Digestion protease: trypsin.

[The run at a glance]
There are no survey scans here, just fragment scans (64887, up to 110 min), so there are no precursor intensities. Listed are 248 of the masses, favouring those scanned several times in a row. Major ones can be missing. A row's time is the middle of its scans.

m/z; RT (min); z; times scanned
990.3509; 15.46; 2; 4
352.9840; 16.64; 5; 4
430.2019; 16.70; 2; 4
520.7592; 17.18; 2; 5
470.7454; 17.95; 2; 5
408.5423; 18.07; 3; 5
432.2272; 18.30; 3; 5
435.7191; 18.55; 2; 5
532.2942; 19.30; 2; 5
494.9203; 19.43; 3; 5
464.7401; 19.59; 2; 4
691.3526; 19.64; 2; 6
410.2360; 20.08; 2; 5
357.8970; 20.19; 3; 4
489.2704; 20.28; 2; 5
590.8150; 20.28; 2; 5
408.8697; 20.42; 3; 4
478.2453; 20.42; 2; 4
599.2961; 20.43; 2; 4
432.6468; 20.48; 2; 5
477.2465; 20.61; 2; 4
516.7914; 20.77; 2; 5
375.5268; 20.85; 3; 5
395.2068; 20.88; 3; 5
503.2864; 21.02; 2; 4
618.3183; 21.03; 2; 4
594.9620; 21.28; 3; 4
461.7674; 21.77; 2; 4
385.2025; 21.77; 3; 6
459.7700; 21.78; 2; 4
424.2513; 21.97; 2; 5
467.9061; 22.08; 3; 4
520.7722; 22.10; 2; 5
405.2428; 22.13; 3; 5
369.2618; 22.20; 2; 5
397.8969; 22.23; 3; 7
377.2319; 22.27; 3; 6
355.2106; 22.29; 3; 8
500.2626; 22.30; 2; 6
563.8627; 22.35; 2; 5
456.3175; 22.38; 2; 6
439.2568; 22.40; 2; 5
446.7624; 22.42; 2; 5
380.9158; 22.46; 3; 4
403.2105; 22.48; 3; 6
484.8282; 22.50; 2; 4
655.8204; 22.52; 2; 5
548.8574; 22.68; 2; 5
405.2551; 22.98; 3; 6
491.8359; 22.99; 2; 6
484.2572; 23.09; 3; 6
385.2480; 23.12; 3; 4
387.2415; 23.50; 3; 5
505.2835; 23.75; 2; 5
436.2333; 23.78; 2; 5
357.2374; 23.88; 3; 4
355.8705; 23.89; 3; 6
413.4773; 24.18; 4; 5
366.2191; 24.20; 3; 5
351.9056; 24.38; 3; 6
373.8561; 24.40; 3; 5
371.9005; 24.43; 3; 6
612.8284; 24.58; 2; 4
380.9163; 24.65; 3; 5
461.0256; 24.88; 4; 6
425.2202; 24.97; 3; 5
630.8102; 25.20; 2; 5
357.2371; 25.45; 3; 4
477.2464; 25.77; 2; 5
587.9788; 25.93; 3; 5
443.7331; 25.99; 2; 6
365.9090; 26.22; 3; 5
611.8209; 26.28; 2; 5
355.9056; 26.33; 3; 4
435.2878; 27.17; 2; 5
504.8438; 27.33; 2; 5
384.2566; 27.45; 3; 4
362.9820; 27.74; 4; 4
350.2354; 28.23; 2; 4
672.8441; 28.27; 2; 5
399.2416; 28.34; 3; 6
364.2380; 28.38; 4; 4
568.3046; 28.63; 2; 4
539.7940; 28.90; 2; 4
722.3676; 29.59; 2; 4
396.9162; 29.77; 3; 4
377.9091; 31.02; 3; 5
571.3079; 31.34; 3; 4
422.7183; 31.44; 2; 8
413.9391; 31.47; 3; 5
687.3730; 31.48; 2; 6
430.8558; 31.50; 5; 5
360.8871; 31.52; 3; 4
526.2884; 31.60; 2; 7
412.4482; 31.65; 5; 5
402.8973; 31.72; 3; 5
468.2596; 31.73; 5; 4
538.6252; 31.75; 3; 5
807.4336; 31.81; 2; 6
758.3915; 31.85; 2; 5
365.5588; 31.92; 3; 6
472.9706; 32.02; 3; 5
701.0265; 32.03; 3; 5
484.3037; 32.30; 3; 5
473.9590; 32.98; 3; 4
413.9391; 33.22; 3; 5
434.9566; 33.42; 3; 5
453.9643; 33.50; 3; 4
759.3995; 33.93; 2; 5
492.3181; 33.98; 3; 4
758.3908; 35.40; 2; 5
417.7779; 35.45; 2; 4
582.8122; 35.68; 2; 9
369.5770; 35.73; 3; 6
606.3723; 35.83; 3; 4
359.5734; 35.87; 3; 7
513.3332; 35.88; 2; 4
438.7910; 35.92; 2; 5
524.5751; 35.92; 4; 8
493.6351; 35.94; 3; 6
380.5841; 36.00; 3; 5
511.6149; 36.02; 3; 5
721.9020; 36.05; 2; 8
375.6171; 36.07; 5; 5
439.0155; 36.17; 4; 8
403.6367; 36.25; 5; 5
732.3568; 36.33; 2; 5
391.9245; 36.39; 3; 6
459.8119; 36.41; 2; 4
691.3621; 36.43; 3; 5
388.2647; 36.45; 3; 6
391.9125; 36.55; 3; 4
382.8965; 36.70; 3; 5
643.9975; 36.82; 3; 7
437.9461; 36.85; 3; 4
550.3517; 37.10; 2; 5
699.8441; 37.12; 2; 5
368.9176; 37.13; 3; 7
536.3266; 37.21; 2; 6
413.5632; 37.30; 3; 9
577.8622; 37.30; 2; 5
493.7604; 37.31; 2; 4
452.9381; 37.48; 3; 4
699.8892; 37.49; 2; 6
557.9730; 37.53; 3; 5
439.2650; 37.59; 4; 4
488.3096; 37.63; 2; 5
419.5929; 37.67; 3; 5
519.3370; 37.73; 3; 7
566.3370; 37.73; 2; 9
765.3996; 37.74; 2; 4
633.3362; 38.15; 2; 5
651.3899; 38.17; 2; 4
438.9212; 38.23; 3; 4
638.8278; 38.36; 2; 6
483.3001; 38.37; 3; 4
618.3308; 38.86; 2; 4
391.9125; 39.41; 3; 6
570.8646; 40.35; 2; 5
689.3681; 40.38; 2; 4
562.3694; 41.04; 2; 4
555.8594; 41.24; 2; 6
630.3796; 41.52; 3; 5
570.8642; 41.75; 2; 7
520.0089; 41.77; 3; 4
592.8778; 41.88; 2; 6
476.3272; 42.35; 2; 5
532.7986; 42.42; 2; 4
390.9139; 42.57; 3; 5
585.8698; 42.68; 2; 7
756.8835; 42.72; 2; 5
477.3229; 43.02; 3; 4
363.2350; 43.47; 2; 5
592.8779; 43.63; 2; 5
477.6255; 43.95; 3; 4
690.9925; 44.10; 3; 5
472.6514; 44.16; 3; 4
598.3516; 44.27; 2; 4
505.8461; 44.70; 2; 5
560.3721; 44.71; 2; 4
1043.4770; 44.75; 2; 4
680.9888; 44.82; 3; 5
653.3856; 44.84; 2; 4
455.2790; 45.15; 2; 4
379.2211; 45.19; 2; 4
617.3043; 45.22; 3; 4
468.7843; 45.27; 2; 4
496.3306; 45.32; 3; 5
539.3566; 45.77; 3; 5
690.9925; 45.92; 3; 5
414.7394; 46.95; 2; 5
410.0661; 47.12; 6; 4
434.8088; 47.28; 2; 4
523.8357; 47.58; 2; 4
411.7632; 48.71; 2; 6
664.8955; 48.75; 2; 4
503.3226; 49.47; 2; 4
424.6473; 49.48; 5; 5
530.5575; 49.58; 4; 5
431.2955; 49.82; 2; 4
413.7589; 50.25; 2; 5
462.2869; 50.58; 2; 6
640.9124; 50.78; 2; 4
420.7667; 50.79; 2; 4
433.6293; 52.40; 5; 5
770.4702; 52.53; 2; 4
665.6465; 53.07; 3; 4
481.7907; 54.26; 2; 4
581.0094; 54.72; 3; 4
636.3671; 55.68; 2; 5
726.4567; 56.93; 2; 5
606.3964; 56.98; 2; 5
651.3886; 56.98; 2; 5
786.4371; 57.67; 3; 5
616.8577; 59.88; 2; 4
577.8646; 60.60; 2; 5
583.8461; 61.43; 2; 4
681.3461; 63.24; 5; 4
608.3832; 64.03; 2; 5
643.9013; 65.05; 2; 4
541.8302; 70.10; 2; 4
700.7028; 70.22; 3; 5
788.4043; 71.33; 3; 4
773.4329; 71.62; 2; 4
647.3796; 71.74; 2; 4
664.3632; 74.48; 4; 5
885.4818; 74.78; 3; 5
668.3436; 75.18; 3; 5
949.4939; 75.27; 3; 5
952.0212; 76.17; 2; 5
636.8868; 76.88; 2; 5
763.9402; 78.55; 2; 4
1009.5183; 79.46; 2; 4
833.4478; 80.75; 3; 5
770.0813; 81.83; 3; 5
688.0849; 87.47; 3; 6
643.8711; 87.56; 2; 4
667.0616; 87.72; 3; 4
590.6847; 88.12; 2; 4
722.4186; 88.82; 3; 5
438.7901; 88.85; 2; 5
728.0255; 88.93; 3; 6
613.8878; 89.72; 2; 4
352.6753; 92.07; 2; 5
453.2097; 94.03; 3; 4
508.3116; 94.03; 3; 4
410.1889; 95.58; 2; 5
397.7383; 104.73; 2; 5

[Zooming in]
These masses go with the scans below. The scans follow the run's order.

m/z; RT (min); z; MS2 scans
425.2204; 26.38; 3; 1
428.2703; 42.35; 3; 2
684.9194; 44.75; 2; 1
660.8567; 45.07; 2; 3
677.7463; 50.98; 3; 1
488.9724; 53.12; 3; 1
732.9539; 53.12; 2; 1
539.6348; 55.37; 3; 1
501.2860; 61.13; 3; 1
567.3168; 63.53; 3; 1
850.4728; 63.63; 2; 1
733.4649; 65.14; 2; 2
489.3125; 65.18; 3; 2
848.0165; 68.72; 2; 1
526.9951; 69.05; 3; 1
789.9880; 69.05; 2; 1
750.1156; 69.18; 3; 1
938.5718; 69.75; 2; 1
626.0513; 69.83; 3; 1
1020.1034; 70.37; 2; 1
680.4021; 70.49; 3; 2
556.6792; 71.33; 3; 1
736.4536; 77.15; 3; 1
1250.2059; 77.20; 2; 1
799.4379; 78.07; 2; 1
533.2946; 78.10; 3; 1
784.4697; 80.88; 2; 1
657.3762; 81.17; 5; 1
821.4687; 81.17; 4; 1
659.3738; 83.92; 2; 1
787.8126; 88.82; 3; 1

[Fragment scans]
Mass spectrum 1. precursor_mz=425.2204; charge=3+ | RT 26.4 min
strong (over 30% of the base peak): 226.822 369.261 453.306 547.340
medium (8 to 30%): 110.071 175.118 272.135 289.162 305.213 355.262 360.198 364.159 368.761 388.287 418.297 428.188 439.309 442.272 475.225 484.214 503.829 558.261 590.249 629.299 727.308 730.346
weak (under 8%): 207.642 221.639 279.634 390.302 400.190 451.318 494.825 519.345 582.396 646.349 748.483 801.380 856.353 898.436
Marked peaks: 110.071: immonium H, 175.118: y1+, 272.135: y2-NH3+, 289.162: y2+, 305.213: whole tag, 360.198: y3+, 364.159: y6++, 390.302: a1+, 418.297: b1+, 475.225: y4+, 519.345: a2+, 547.340: b2+, 590.249: y5+, 727.308: y6+, 856.353: y7+
Peptide candidates: {"(+304.21)-LEHDDANR": 0.99}

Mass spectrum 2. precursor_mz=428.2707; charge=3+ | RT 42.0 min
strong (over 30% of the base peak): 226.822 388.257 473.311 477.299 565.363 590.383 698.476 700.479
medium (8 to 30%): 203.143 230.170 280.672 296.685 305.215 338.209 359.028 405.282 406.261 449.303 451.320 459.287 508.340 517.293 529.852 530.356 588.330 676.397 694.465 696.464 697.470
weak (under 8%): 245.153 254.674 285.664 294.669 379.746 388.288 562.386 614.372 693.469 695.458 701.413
Marked peaks: 254.674: y2++, 305.215: whole tag, 406.261: b1+, 449.303: a2+, 451.320: y1+, 459.287: b2-H2O+, 477.299: b2+, 508.340: y2+, 562.386: a3+, 565.363: y3+, 590.383: b3+, 676.397: y4-NH3+, 701.413: b4-NH3+
Peptide candidates: {"(+304.21)-TALQGGK(+304.21)": 0.98}

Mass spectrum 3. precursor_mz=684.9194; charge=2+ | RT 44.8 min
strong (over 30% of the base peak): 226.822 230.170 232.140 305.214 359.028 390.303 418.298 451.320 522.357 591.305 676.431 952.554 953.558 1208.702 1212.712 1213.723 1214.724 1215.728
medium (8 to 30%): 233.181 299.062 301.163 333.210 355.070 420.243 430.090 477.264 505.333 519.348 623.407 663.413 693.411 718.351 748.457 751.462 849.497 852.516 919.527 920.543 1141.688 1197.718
Marked peaks: 305.214: whole tag, 390.303: a1+, 418.298: b1+, 451.320: y1+, 505.333: b2+, 522.357: y2+, 676.431: y4+, 693.411: b4+
Peptide candidates: {"(+304.21)-ISSTPGAK(+304.21)": 0.99}

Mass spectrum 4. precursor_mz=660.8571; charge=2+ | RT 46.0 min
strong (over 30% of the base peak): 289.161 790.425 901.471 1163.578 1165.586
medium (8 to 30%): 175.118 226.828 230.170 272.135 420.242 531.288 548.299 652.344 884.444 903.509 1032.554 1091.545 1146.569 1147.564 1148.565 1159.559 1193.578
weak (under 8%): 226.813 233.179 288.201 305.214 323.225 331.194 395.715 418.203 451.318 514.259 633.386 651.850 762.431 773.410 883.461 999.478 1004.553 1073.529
Marked peaks: 175.118: y1+, 272.135: y2-NH3+, 289.161: y2+, 305.214: whole tag, 418.203: y3+, 420.242: b1+, 514.259: y4-NH3+, 531.288: y4+, 548.299: b2+, 633.386: a3+, 651.850: precursor-H2O++, 652.344: precursor-NH3++, 762.431: a4+, 773.410: y6+, 790.425: b4+, 883.461: y7-H2O+, 884.444: y7-NH3+, 901.471: y7+, 903.509: b5+, 1004.553: a6+, 1032.554: b6+
Peptide candidates: {"(+304.21)-DQLELENR": 0.99}

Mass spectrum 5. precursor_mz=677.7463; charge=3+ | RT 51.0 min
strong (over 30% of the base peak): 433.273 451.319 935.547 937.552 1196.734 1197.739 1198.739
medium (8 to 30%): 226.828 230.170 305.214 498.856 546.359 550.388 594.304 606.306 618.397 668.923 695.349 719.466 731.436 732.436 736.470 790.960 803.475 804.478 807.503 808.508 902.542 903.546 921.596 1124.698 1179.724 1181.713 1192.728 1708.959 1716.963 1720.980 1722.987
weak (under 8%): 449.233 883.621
Marked peaks: 305.214: whole tag, 451.319: y1+, 498.856: y3++, 594.304: b3+, 695.349: b4+, 719.466: y8++, 790.960: b10++, 883.621: y2+
Peptide candidates: {"(+304.21)-SSDTPTAALK(+304.21)K(+304.21)": 0.99}

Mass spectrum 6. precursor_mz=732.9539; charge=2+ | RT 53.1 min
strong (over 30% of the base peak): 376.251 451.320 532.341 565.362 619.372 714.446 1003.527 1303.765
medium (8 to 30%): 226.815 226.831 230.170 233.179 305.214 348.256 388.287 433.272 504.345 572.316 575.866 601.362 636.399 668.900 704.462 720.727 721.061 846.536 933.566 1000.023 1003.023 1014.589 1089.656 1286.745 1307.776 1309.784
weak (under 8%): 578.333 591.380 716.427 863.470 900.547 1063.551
Marked peaks: 305.214: whole tag, 348.256: a1+, 376.251: b1+, 433.272: b2+, 451.320: y1+, 504.345: a3+, 532.341: b3+, 565.362: y2+, 591.380: a4+, 601.362: b4-H2O+, 619.372: b4+, 636.399: y3+, 714.446: b5-H2O+, 716.427: y4-NH3+, 846.536: y5+, 900.547: b7+, 933.566: y6+, 1014.589: b8+, 1089.656: y8+
Peptide candidates: {"(+304.21)-AGVSIPANK(+304.21)": 0.99}

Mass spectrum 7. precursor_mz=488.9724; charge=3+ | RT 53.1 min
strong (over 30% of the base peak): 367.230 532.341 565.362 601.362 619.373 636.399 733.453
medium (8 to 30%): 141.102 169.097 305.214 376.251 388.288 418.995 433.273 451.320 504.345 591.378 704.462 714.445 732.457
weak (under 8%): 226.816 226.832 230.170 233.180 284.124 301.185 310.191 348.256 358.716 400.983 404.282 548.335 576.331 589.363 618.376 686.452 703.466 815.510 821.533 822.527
Same neutral mass as scan 6, at another charge and at about the same time. Recurring here: that scan's b1+, b2+, b3+, b4+, y1+, y2+ and y3+.
Marked peaks: 141.102: internal-PA-CO, 169.097: internal-PA, 305.214: whole tag, 310.191: y3-NH3++, 348.256: a1+, 358.716: y4-NH3++, 367.230: y4++, 376.251: b1+, 433.273: b2+, 451.320: y1+, 504.345: a3+, 532.341: b3+, 548.335: y2-NH3+, 565.362: y2+, 591.378: a4+, 601.362: b4-H2O+, 619.373: b4+, 636.399: y3+, 704.462: a5+, 714.445: b5-H2O+, 732.457: b5+, 733.453: y4+
Peptide candidates: {"(+304.21)-AGVSIPANK(+304.21)": 0.99}

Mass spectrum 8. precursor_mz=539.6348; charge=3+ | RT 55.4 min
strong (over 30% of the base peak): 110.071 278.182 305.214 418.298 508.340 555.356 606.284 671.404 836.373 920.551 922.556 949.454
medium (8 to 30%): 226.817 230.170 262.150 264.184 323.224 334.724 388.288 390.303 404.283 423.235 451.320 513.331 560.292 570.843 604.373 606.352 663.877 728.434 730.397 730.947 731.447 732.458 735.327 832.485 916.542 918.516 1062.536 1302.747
Marked peaks: 110.071: immonium H, 262.150: y2+, 278.182: b2++, 305.214: whole tag, 334.724: b3++, 390.303: a1+, 418.298: b1+, 555.356: b2+, 606.284: y5+, 735.327: y6+, 836.373: y7+, 949.454: y8+, 1062.536: y9+
Peptide candidates: {"(+304.21)-LHLLTESQESR": 0.99}

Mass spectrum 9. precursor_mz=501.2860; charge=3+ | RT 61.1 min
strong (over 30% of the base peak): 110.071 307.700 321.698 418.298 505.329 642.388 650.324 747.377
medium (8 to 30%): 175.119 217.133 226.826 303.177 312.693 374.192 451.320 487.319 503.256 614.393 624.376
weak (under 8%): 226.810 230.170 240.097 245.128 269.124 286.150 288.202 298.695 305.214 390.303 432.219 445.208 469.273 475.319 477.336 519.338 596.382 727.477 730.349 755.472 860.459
Marked peaks: 110.071: immonium H, 175.119: y1+, 217.133: internal-PF-CO, 245.128: internal-PF, 286.150: y2-NH3+, 303.177: y2+, 305.214: whole tag, 312.693: b3-H2O++, 321.698: b3++, 374.192: y6++, 390.303: a1+, 418.298: b1+, 432.219: y3+, 445.208: internal-PFAE, 477.336: a2+, 487.319: b2-H2O+, 503.256: y4+, 505.329: b2+, 614.393: a3+, 624.376: b3-H2O+, 642.388: b3+, 650.324: y5+, 727.477: a4+, 730.349: y6-NH3+, 747.377: y6+, 755.472: b4+, 860.459: y7+
Peptide candidates: {"(+304.21)-LSHLPFAEQR": 0.99}

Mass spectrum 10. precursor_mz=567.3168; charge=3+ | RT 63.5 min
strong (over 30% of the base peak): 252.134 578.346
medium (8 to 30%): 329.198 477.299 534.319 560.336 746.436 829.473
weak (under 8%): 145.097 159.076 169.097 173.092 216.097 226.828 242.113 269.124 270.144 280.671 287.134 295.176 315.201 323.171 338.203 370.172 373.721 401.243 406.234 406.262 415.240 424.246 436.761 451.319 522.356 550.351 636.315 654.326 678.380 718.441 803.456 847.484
Marked peaks: 451.319: y1+, 522.356: y2+, 636.315: b3-H2O+, 654.326: b3+
Peptide candidates: {"(+304.21)-MMSPNEALAK(+304.21)": 0.90}

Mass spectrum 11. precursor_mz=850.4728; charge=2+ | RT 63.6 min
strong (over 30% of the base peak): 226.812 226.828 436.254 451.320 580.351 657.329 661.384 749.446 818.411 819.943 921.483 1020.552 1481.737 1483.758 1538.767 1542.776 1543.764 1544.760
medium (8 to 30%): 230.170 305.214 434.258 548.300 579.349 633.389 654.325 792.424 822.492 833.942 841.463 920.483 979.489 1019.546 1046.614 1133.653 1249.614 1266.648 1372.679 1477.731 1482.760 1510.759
Marked peaks: 305.214: whole tag, 436.254: b1+, 451.320: y1+, 654.325: b3+, 841.463: precursor-H2O++, 1046.614: y7+, 1133.653: y8+, 1249.614: b9+
Peptide candidates: {"(+304.21)-MMSPNEALAK(+304.21)": 0.90}

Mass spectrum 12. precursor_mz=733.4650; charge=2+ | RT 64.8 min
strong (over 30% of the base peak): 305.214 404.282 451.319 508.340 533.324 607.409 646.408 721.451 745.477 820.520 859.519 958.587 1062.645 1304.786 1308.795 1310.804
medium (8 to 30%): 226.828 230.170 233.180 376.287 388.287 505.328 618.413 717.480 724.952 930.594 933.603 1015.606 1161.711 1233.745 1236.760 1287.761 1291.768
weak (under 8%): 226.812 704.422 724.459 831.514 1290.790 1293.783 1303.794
Marked peaks: 305.214: whole tag, 376.287: a1+, 404.282: b1+, 451.319: y1+, 505.328: a2+, 508.340: y2+, 533.324: b2+, 607.409: y3+, 618.413: a3+, 646.408: b3+, 704.422: y4-NH3+, 717.480: a4+, 721.451: y4+, 724.459: precursor-H2O++, 724.952: precursor-NH3++, 745.477: b4+, 820.520: y5+, 859.519: b5+, 930.594: a6+, 933.603: y6+, 958.587: b6+, 1015.606: b7+, 1062.645: y7+
Peptide candidates: {"(+304.21)-VEIVNVGK(+304.21)": 0.65, "(+304.21)-VELVNVGK(+304.21)": 0.35}
These differ only by I and L, which have the same mass.

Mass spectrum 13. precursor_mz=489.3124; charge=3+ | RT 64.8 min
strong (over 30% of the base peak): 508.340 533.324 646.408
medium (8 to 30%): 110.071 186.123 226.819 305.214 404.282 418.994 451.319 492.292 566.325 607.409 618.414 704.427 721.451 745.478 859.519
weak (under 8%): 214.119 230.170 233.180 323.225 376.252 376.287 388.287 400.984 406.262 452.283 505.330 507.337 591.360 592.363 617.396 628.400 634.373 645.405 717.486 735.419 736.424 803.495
Marked peaks: 186.123: internal-VN-CO, 214.119: internal-VN, 305.214: whole tag, 376.287: a1+, 404.282: b1+, 451.319: y1+, 505.330: a2+, 508.340: y2+, 533.324: b2+, 607.409: y3+, 618.414: a3+, 628.400: b3-H2O+, 646.408: b3+, 704.427: y4-NH3+, 717.486: a4+, 721.451: y4+, 745.478: b4+, 803.495: y5-NH3+, 859.519: b5+
Peptide candidates: {"(+304.21)-VEIVNVGK(+304.21)": 0.65, "(+304.21)-VELVNVGK(+304.21)": 0.35}
These differ only by I and L, which have the same mass.
Looks chimeric with: (+304.21)-TIDTHVFGLR (3+), giving 492.292: y4+, 591.360: y5+, 634.373: b3+, 735.419: b4+

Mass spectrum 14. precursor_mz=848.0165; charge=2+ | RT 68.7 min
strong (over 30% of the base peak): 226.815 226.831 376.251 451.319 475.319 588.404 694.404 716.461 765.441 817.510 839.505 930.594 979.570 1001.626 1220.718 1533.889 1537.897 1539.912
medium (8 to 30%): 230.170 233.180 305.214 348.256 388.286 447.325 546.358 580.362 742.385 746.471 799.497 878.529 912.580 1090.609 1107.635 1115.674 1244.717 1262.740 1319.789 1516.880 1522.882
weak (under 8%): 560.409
Marked peaks: 305.214: whole tag, 348.256: a1+, 376.251: b1+, 447.325: a2+, 451.319: y1+, 475.319: b2+, 560.409: a3+, 580.362: y2+, 588.404: b3+, 694.404: y3+, 716.461: b4+, 765.441: y4+, 799.497: b5-H2O+, 817.510: b5+, 839.505: precursor-NH3++, 878.529: y5+, 912.580: b6-H2O+, 930.594: b6+, 979.570: y6+, 1001.626: b7+, 1090.609: y7-NH3+, 1107.635: y7+, 1115.674: b8+, 1220.718: y8+, 1244.717: b9+, 1319.789: y9+
Peptide candidates: {"(+304.21)-AVIQTLANEK(+304.21)": 0.99}

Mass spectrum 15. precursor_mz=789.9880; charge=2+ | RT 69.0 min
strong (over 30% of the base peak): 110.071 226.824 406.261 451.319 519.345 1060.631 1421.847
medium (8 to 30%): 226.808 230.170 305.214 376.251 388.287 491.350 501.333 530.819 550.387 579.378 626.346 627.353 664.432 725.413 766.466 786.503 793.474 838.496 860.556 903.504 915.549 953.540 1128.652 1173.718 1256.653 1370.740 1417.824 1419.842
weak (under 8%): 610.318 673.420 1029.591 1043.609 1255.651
Marked peaks: 305.214: whole tag, 406.261: b1+, 451.319: y1+, 491.350: a2+, 501.333: b2-H2O+, 519.345: b2+, 530.819: y7++, 550.387: y2+, 610.318: internal-PGLENV, 664.432: y3+, 673.420: b4+, 786.503: b5+, 793.474: y4+, 915.549: b6+, 1029.591: b7+, 1043.609: y7-NH3+, 1060.631: y7+, 1128.652: b8+, 1173.718: y8+
Peptide candidates: {"(+304.21)-TIPGLENVK(+304.21)": 0.99}
Looks chimeric with: (+304.21)-ASYVLNSSELHAPLQK(+304.21) (3+), giving 579.378: y2+, 626.346: b3+, 725.413: b4+, 838.496: b5+, 860.556: y5+, 1255.651: b9+

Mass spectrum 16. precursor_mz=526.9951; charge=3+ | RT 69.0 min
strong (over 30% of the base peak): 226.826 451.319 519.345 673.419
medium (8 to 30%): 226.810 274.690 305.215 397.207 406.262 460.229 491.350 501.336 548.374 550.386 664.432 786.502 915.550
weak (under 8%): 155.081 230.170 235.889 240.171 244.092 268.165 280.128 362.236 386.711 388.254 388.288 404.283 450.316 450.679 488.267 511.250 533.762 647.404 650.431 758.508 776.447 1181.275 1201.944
Same neutral mass as scan 15, in a different charge state and at about the same time. The peaks in common include scan 15's b1+, b2+, b4+, b5+, b6+, y1+, y2+ and y3+.
Marked peaks: 155.081: internal-PG, 244.092: internal-EN, 268.165: internal-IPG, 305.215: whole tag, 397.207: internal-PGLE, 406.262: b1+, 451.319: y1+, 491.350: a2+, 501.336: b2-H2O+, 511.250: internal-PGLEN, 519.345: b2+, 550.386: y2+, 647.404: y3-NH3+, 664.432: y3+, 673.419: b4+, 758.508: a5+, 776.447: y4-NH3+, 786.502: b5+, 915.550: b6+
Peptide candidates: {"(+304.21)-TIPGLENVK(+304.21)": 0.99}

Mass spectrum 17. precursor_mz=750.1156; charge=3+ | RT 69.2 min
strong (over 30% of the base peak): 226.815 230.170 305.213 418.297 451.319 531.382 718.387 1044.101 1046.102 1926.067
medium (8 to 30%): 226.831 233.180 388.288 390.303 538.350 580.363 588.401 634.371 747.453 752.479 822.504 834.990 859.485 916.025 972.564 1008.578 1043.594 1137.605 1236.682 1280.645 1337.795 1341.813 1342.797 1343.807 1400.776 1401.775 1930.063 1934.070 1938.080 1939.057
Marked peaks: 305.213: whole tag, 390.303: a1+, 418.297: b1+, 451.319: y1+, 531.382: b2+, 580.363: y2+, 588.401: b3+, 822.504: b5+, 834.990: b10++, 859.485: y10++, 916.025: y11++, 1008.578: b7+, 1137.605: b8+, 1236.682: b9+
Peptide candidates: {"(+304.21)-LLGYAGEEVK(+304.21)EK(+304.21)": 0.99}

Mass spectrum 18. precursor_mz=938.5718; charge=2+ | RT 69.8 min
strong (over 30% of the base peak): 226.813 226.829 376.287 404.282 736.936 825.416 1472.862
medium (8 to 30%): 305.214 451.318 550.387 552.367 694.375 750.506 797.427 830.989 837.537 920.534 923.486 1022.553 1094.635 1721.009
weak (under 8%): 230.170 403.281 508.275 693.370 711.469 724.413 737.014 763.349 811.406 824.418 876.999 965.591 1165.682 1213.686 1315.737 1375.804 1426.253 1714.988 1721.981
Marked peaks: 305.214: whole tag, 376.287: a1+, 404.282: b1+, 451.318: y1+, 508.275: internal-PPLAE, 550.387: y2+, 711.469: b4+, 736.936: y11++, 750.506: y4+, 837.537: y5+, 965.591: y6+, 1094.635: y7+, 1165.682: y8+, 1213.686: b9+, 1375.804: y10+, 1472.862: y11+
Peptide candidates: {"(+304.21)-VPPLAEQSSIVK(+304.21)": 0.99}

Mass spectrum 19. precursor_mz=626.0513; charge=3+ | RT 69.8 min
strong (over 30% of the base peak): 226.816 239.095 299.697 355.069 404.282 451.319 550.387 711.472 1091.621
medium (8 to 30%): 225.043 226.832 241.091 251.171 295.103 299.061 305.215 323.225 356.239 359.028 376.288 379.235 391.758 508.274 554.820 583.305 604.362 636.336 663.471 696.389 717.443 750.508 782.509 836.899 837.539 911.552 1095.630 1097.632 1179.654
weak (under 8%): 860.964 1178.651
Same neutral mass as scan 18, at another charge and at about the same time. Shared peaks include that scan's b1+, b4+, y1+, y2+, y4+ and y5+.
Marked peaks: 305.215: whole tag, 376.288: a1+, 379.235: internal-PPLA, 404.282: b1+, 451.319: y1+, 508.274: internal-PPLAE, 550.387: y2+, 636.336: internal-PPLAEQ, 663.471: y3+, 711.472: b4+, 750.508: y4+, 782.509: b5+, 837.539: y5+, 911.552: b6+
Peptide candidates: {"(+304.21)-VPPLAEQSSIVK(+304.21)": 0.99}

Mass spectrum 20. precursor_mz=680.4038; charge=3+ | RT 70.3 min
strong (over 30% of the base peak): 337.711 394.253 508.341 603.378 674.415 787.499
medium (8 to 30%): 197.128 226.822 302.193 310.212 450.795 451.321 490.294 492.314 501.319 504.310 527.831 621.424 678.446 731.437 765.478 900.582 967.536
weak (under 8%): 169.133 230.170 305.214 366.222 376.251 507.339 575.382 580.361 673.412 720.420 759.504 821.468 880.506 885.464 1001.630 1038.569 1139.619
Marked peaks: 305.214: whole tag, 376.251: b1+, 451.321: y1+, 504.310: b2+, 508.341: y2+, 575.382: a3+, 603.378: b3+, 621.424: y3+, 674.415: b4+, 678.446: y4+, 759.504: a5+, 765.478: y5+, 787.499: b5+, 880.506: y6+, 900.582: b6+, 967.536: y7+, 1001.630: b7+, 1038.569: y8+, 1139.619: y9+
Peptide candidates: {"(+304.21)-AQVAIITASDSGIGK(+304.21)": 0.99}

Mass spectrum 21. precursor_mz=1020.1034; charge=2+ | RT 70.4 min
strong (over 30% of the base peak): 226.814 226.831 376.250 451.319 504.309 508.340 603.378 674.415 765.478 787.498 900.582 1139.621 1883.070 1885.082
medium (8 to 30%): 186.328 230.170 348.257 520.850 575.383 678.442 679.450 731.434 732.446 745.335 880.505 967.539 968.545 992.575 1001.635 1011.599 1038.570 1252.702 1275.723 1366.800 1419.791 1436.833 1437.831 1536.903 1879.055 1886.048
The same neutral mass as scan 20, at another charge and at about the same time. Shared peaks include that scan's y1+, y2+, y4+, y5+, y6+, y7+, y8+ and y9+.
Marked peaks: 348.257: a1+, 376.250: b1+, 451.319: y1+, 504.309: b2+, 508.340: y2+, 575.383: a3+, 603.378: b3+, 674.415: b4+, 678.442: y4+, 765.478: y5+, 787.498: b5+, 880.505: y6+, 900.582: b6+, 967.539: y7+, 968.545: y7+ isotope, 1001.635: b7+, 1038.570: y8+, 1139.621: y9+, 1252.702: y10+, 1419.791: y12-NH3+, 1436.833: y12+, 1437.831: y12+ isotope
Peptide candidates: {"(+304.21)-AQVAIITASDSGIGK(+304.21)": 0.99}

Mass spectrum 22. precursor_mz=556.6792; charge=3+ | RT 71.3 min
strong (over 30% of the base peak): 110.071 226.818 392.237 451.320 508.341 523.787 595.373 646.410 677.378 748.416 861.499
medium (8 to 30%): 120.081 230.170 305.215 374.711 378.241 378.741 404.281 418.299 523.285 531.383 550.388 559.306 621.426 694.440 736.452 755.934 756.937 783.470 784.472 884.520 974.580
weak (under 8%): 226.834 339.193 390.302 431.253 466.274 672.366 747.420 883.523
Marked peaks: 305.215: whole tag, 404.281: b1+, 451.320: y1+, 508.341: y2+, 595.373: y3+, 677.378: b4+, 694.440: y4+, 748.416: b5+, 861.499: b6+, 974.580: b7+
Peptide candidates: {"(+304.21)-VSADALLVSGK(+304.21)": 0.99}
Looks chimeric with: (+304.21)-ILDHFDAVK(+304.21) (3+), giving 531.383: b2+, 550.388: y2+, 621.426: y3+, 646.410: b3+, 736.452: y4+, 783.470: b4+, 883.523: y5+

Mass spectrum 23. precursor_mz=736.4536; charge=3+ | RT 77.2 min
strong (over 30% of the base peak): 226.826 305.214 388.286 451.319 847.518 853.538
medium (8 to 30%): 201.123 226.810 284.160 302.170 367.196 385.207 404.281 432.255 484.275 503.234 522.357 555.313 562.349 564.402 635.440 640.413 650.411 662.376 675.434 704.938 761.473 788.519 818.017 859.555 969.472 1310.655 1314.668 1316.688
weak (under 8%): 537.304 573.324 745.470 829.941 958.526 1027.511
Marked peaks: 201.123: b2+, 284.160: b3-H2O+, 302.170: b3+, 305.214: whole tag, 385.207: b4-H2O+, 451.319: y1+, 484.275: b5-H2O+, 555.313: b6-H2O+, 562.349: internal-EK(+304.21), 564.402: y2+, 573.324: b6+, 635.440: y3+, 640.413: y6++, 675.434: internal-LEK(+304.21), 704.938: y7++, 761.473: y8++, 788.519: internal-LLEK(+304.21), 818.017: y9++, 847.518: y5+, 853.538: y10++
Peptide candidates: {"SLTTVALLEK(+304.21)PDALK(+304.21)": 0.99}

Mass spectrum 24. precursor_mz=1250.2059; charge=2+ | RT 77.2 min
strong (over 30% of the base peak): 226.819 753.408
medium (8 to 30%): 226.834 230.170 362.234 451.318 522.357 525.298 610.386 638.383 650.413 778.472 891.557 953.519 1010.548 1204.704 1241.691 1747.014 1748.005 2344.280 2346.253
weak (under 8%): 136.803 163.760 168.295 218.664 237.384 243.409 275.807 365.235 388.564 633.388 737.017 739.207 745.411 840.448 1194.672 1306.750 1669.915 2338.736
Marked peaks: 362.234: b1+, 451.318: y1+, 522.357: y2+, 525.298: b2+, 610.386: a3+, 633.388: y3-NH3+, 638.383: b3+, 650.413: y3+, 753.408: b4+, 778.472: y4+, 840.448: b5+, 891.557: y5+, 953.519: b6+, 1010.548: b7+, 1194.672: b9+, 1204.704: y9+, 1241.691: precursor-NH3++, 1747.014: y15+
Peptide candidates: {"(+304.21)-GYIN(+0.98)SLGALTGGQALQQAK(+304.21)": 0.99}

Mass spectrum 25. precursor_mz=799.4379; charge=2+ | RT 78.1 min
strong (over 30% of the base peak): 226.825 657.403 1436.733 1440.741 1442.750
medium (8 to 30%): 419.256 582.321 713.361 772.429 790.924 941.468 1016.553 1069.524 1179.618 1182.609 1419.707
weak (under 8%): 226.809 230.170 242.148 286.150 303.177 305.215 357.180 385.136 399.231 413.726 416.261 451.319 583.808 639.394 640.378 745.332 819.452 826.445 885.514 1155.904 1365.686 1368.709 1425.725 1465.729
Marked peaks: 242.148: internal-QL, 286.150: y2-NH3+, 303.177: y2+, 305.215: whole tag, 399.231: y3-NH3+, 416.261: y3+, 419.256: b1+, 582.321: b2+, 640.378: y5-NH3+, 657.403: y5+, 713.361: b3+, 772.429: y6+, 790.924: precursor-NH3++, 826.445: b4+, 885.514: y7+, 941.468: b5+, 1016.553: y8+, 1069.524: b6+, 1179.618: y9+, 1182.609: b7+
Peptide candidates: {"(+304.21)-NYMLDQLIQR": 0.99}

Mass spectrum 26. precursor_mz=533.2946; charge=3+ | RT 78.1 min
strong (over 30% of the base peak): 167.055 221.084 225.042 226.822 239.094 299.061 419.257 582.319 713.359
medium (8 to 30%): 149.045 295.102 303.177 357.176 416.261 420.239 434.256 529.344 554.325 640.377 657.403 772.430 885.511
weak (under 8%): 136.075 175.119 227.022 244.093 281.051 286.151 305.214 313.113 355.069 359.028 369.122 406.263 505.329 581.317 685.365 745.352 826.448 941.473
Same neutral mass as scan 25, at another charge and at about the same time. The peaks in common include that scan's b3+, b4+, b5+, y2+, y3+, y5+, y6+ and y7+.
Marked peaks: 136.075: immonium Y, 175.119: y1+, 244.093: internal-DQ, 286.151: y2-NH3+, 303.177: y2+, 305.214: whole tag, 357.176: internal-LDQ, 416.261: y3+, 419.257: b1+, 434.256: y7-H2O++, 529.344: y4+, 554.325: a2+, 582.319: b2+, 640.377: y5-NH3+, 657.403: y5+, 685.365: a3+, 713.359: b3+, 772.430: y6+, 826.448: b4+, 885.511: y7+, 941.473: b5+
Peptide candidates: {"(+304.21)-NYMLDQLIQR": 0.99}

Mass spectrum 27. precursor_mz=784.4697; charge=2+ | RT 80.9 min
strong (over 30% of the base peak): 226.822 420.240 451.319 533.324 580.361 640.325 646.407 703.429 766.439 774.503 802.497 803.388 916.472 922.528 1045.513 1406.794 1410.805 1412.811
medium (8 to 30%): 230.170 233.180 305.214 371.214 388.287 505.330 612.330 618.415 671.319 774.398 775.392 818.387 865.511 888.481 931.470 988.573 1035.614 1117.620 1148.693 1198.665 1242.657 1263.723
Marked peaks: 305.214: whole tag, 420.240: b1+, 451.319: y1+, 505.330: a2+, 533.324: b2+, 580.361: y2+, 618.415: a3+, 646.407: b3+, 703.429: b4+, 766.439: y3+, 774.503: a5+, 802.497: b5+, 865.511: y4+, 922.528: y5+, 988.573: b6+, 1035.614: y6+, 1117.620: b7+, 1148.693: y7+
Peptide candidates: {"(+304.21)-DLIGVWEK(+304.21)": 0.99}

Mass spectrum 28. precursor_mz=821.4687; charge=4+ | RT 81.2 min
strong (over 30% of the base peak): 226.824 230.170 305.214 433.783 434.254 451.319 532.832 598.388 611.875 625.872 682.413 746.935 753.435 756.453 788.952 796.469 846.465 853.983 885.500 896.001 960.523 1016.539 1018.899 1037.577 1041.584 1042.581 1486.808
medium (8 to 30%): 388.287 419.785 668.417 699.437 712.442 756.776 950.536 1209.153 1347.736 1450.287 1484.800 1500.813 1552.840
Marked peaks: 305.214: whole tag, 433.783: b2++, 434.254: b1+, 451.319: y1+, 532.832: b4++, 598.388: y2+, 625.872: b5++, 682.413: b6++, 699.437: y3+, 746.935: b7++, 753.435: y8++, 756.453: y4+, 788.952: y9++, 796.469: b8++, 846.465: y10++, 853.983: b9++, 885.500: y5+, 896.001: y11++, 950.536: y17+++, 960.523: y12++, 1016.539: y6+, 1209.153: y16++
Peptide candidates: {"(+304.21)-EK(+304.21)PTWLEVDAGK(+304.21)MEGTFK(+304.21)": 0.99}

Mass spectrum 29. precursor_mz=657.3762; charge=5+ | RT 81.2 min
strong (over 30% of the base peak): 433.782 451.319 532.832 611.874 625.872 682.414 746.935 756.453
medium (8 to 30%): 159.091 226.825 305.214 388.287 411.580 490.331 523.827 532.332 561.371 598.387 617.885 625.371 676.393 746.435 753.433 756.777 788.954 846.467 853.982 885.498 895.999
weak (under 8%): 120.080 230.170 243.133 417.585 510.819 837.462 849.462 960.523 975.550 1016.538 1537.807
The same neutral mass as scan 28, at another charge and at about the same time. Recurring here: that scan's y4+, y5+, y6+, y8++, y9++, y10++, y11++ and y12++.
Marked peaks: 120.080: immonium F, 159.091: immonium W, 243.133: internal-LE, 305.214: whole tag, 433.782: b2++, 451.319: y1+, 490.331: internal-GK(+304.21), 523.827: b4-H2O++, 532.832: b4++, 561.371: internal-AGK(+304.21), 598.387: y2+, 625.872: b5++, 676.393: internal-DAGK(+304.21), 682.414: b6++, 746.935: b7++, 753.433: y8++, 756.453: y4+, 788.954: y9++, 837.462: y10-H2O++, 846.467: y10++, 853.982: b9++, 885.498: y5+, 895.999: y11++, 960.523: y12++, 1016.538: y6+
Peptide candidates: {"(+304.21)-EK(+304.21)PTWLEVDAGK(+304.21)MEGTFK(+304.21)": 0.99}

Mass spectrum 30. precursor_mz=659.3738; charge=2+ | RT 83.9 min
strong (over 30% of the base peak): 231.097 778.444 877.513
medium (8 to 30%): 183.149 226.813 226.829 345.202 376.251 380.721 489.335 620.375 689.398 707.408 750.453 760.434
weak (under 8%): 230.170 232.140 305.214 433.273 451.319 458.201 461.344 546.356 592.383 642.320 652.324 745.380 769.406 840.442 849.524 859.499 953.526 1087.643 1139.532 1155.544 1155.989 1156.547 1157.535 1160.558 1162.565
Marked peaks: 231.097: y2+, 305.214: whole tag, 376.251: b1+, 461.344: a2+, 489.335: b2+, 592.383: a3+, 620.375: b3+, 689.398: b4-H2O+, 707.408: b4+, 750.453: a5+, 760.434: b5-H2O+, 778.444: b5+, 849.524: a6+, 859.499: b6-H2O+, 877.513: b6+, 1087.643: b8+
Peptide candidates: {"(+304.21)-ALMSAVPIPD": 0.99}

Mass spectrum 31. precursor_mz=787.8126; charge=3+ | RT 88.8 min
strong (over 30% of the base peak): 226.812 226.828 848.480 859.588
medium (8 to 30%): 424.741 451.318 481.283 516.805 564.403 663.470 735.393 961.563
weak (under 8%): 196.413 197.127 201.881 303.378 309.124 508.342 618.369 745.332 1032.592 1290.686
Marked peaks: 197.127: internal-VP, 451.318: y1+, 564.403: y2+, 663.470: y3+, 735.393: b5+, 848.480: b6+, 859.588: y5+, 961.563: b7+, 1032.592: b8+, 1290.686: b10+
Peptide candidates: {"(+304.21)-AQSSGILAEEIVPVVLK(+304.21)": 0.99}

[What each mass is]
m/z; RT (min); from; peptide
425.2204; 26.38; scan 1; (+304.21)-LEHDDANR
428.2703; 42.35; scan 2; (+304.21)-TALQGGK(+304.21)
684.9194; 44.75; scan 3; (+304.21)-ISSTPGAK(+304.21)
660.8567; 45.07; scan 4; (+304.21)-DQLELENR
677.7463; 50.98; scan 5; (+304.21)-SSDTPTAALK(+304.21)K(+304.21)
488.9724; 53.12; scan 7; (+304.21)-AGVSIPANK(+304.21)
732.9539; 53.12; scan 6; (+304.21)-AGVSIPANK(+304.21)
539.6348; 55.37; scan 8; (+304.21)-LHLLTESQESR
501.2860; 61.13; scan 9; (+304.21)-LSHLPFAEQR
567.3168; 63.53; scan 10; (+304.21)-MMSPNEALAK(+304.21)
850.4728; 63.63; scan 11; (+304.21)-MMSPNEALAK(+304.21)
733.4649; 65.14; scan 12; (+304.21)-VEIVNVGK(+304.21) (I or L uncertain)
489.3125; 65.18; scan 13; (+304.21)-VEIVNVGK(+304.21) (I or L uncertain)
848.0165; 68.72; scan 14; (+304.21)-AVIQTLANEK(+304.21)
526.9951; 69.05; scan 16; (+304.21)-TIPGLENVK(+304.21)
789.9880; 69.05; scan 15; (+304.21)-TIPGLENVK(+304.21)
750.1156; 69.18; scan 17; (+304.21)-LLGYAGEEVK(+304.21)EK(+304.21)
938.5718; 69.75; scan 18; (+304.21)-VPPLAEQSSIVK(+304.21)
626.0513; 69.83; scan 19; (+304.21)-VPPLAEQSSIVK(+304.21)
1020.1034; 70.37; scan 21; (+304.21)-AQVAIITASDSGIGK(+304.21)
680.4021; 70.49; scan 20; (+304.21)-AQVAIITASDSGIGK(+304.21)
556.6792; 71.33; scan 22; (+304.21)-VSADALLVSGK(+304.21)
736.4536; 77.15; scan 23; SLTTVALLEK(+304.21)PDALK(+304.21)
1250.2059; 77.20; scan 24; (+304.21)-GYIN(+0.98)SLGALTGGQALQQAK(+304.21)
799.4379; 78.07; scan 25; (+304.21)-NYMLDQLIQR
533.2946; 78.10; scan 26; (+304.21)-NYMLDQLIQR
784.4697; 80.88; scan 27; (+304.21)-DLIGVWEK(+304.21)
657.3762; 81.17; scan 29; (+304.21)-EK(+304.21)PTWLEVDAGK(+304.21)MEGTFK(+304.21)
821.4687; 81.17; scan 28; (+304.21)-EK(+304.21)PTWLEVDAGK(+304.21)MEGTFK(+304.21)
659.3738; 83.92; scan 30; (+304.21)-ALMSAVPIPD
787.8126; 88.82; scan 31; (+304.21)-AQSSGILAEEIVPVVLK(+304.21)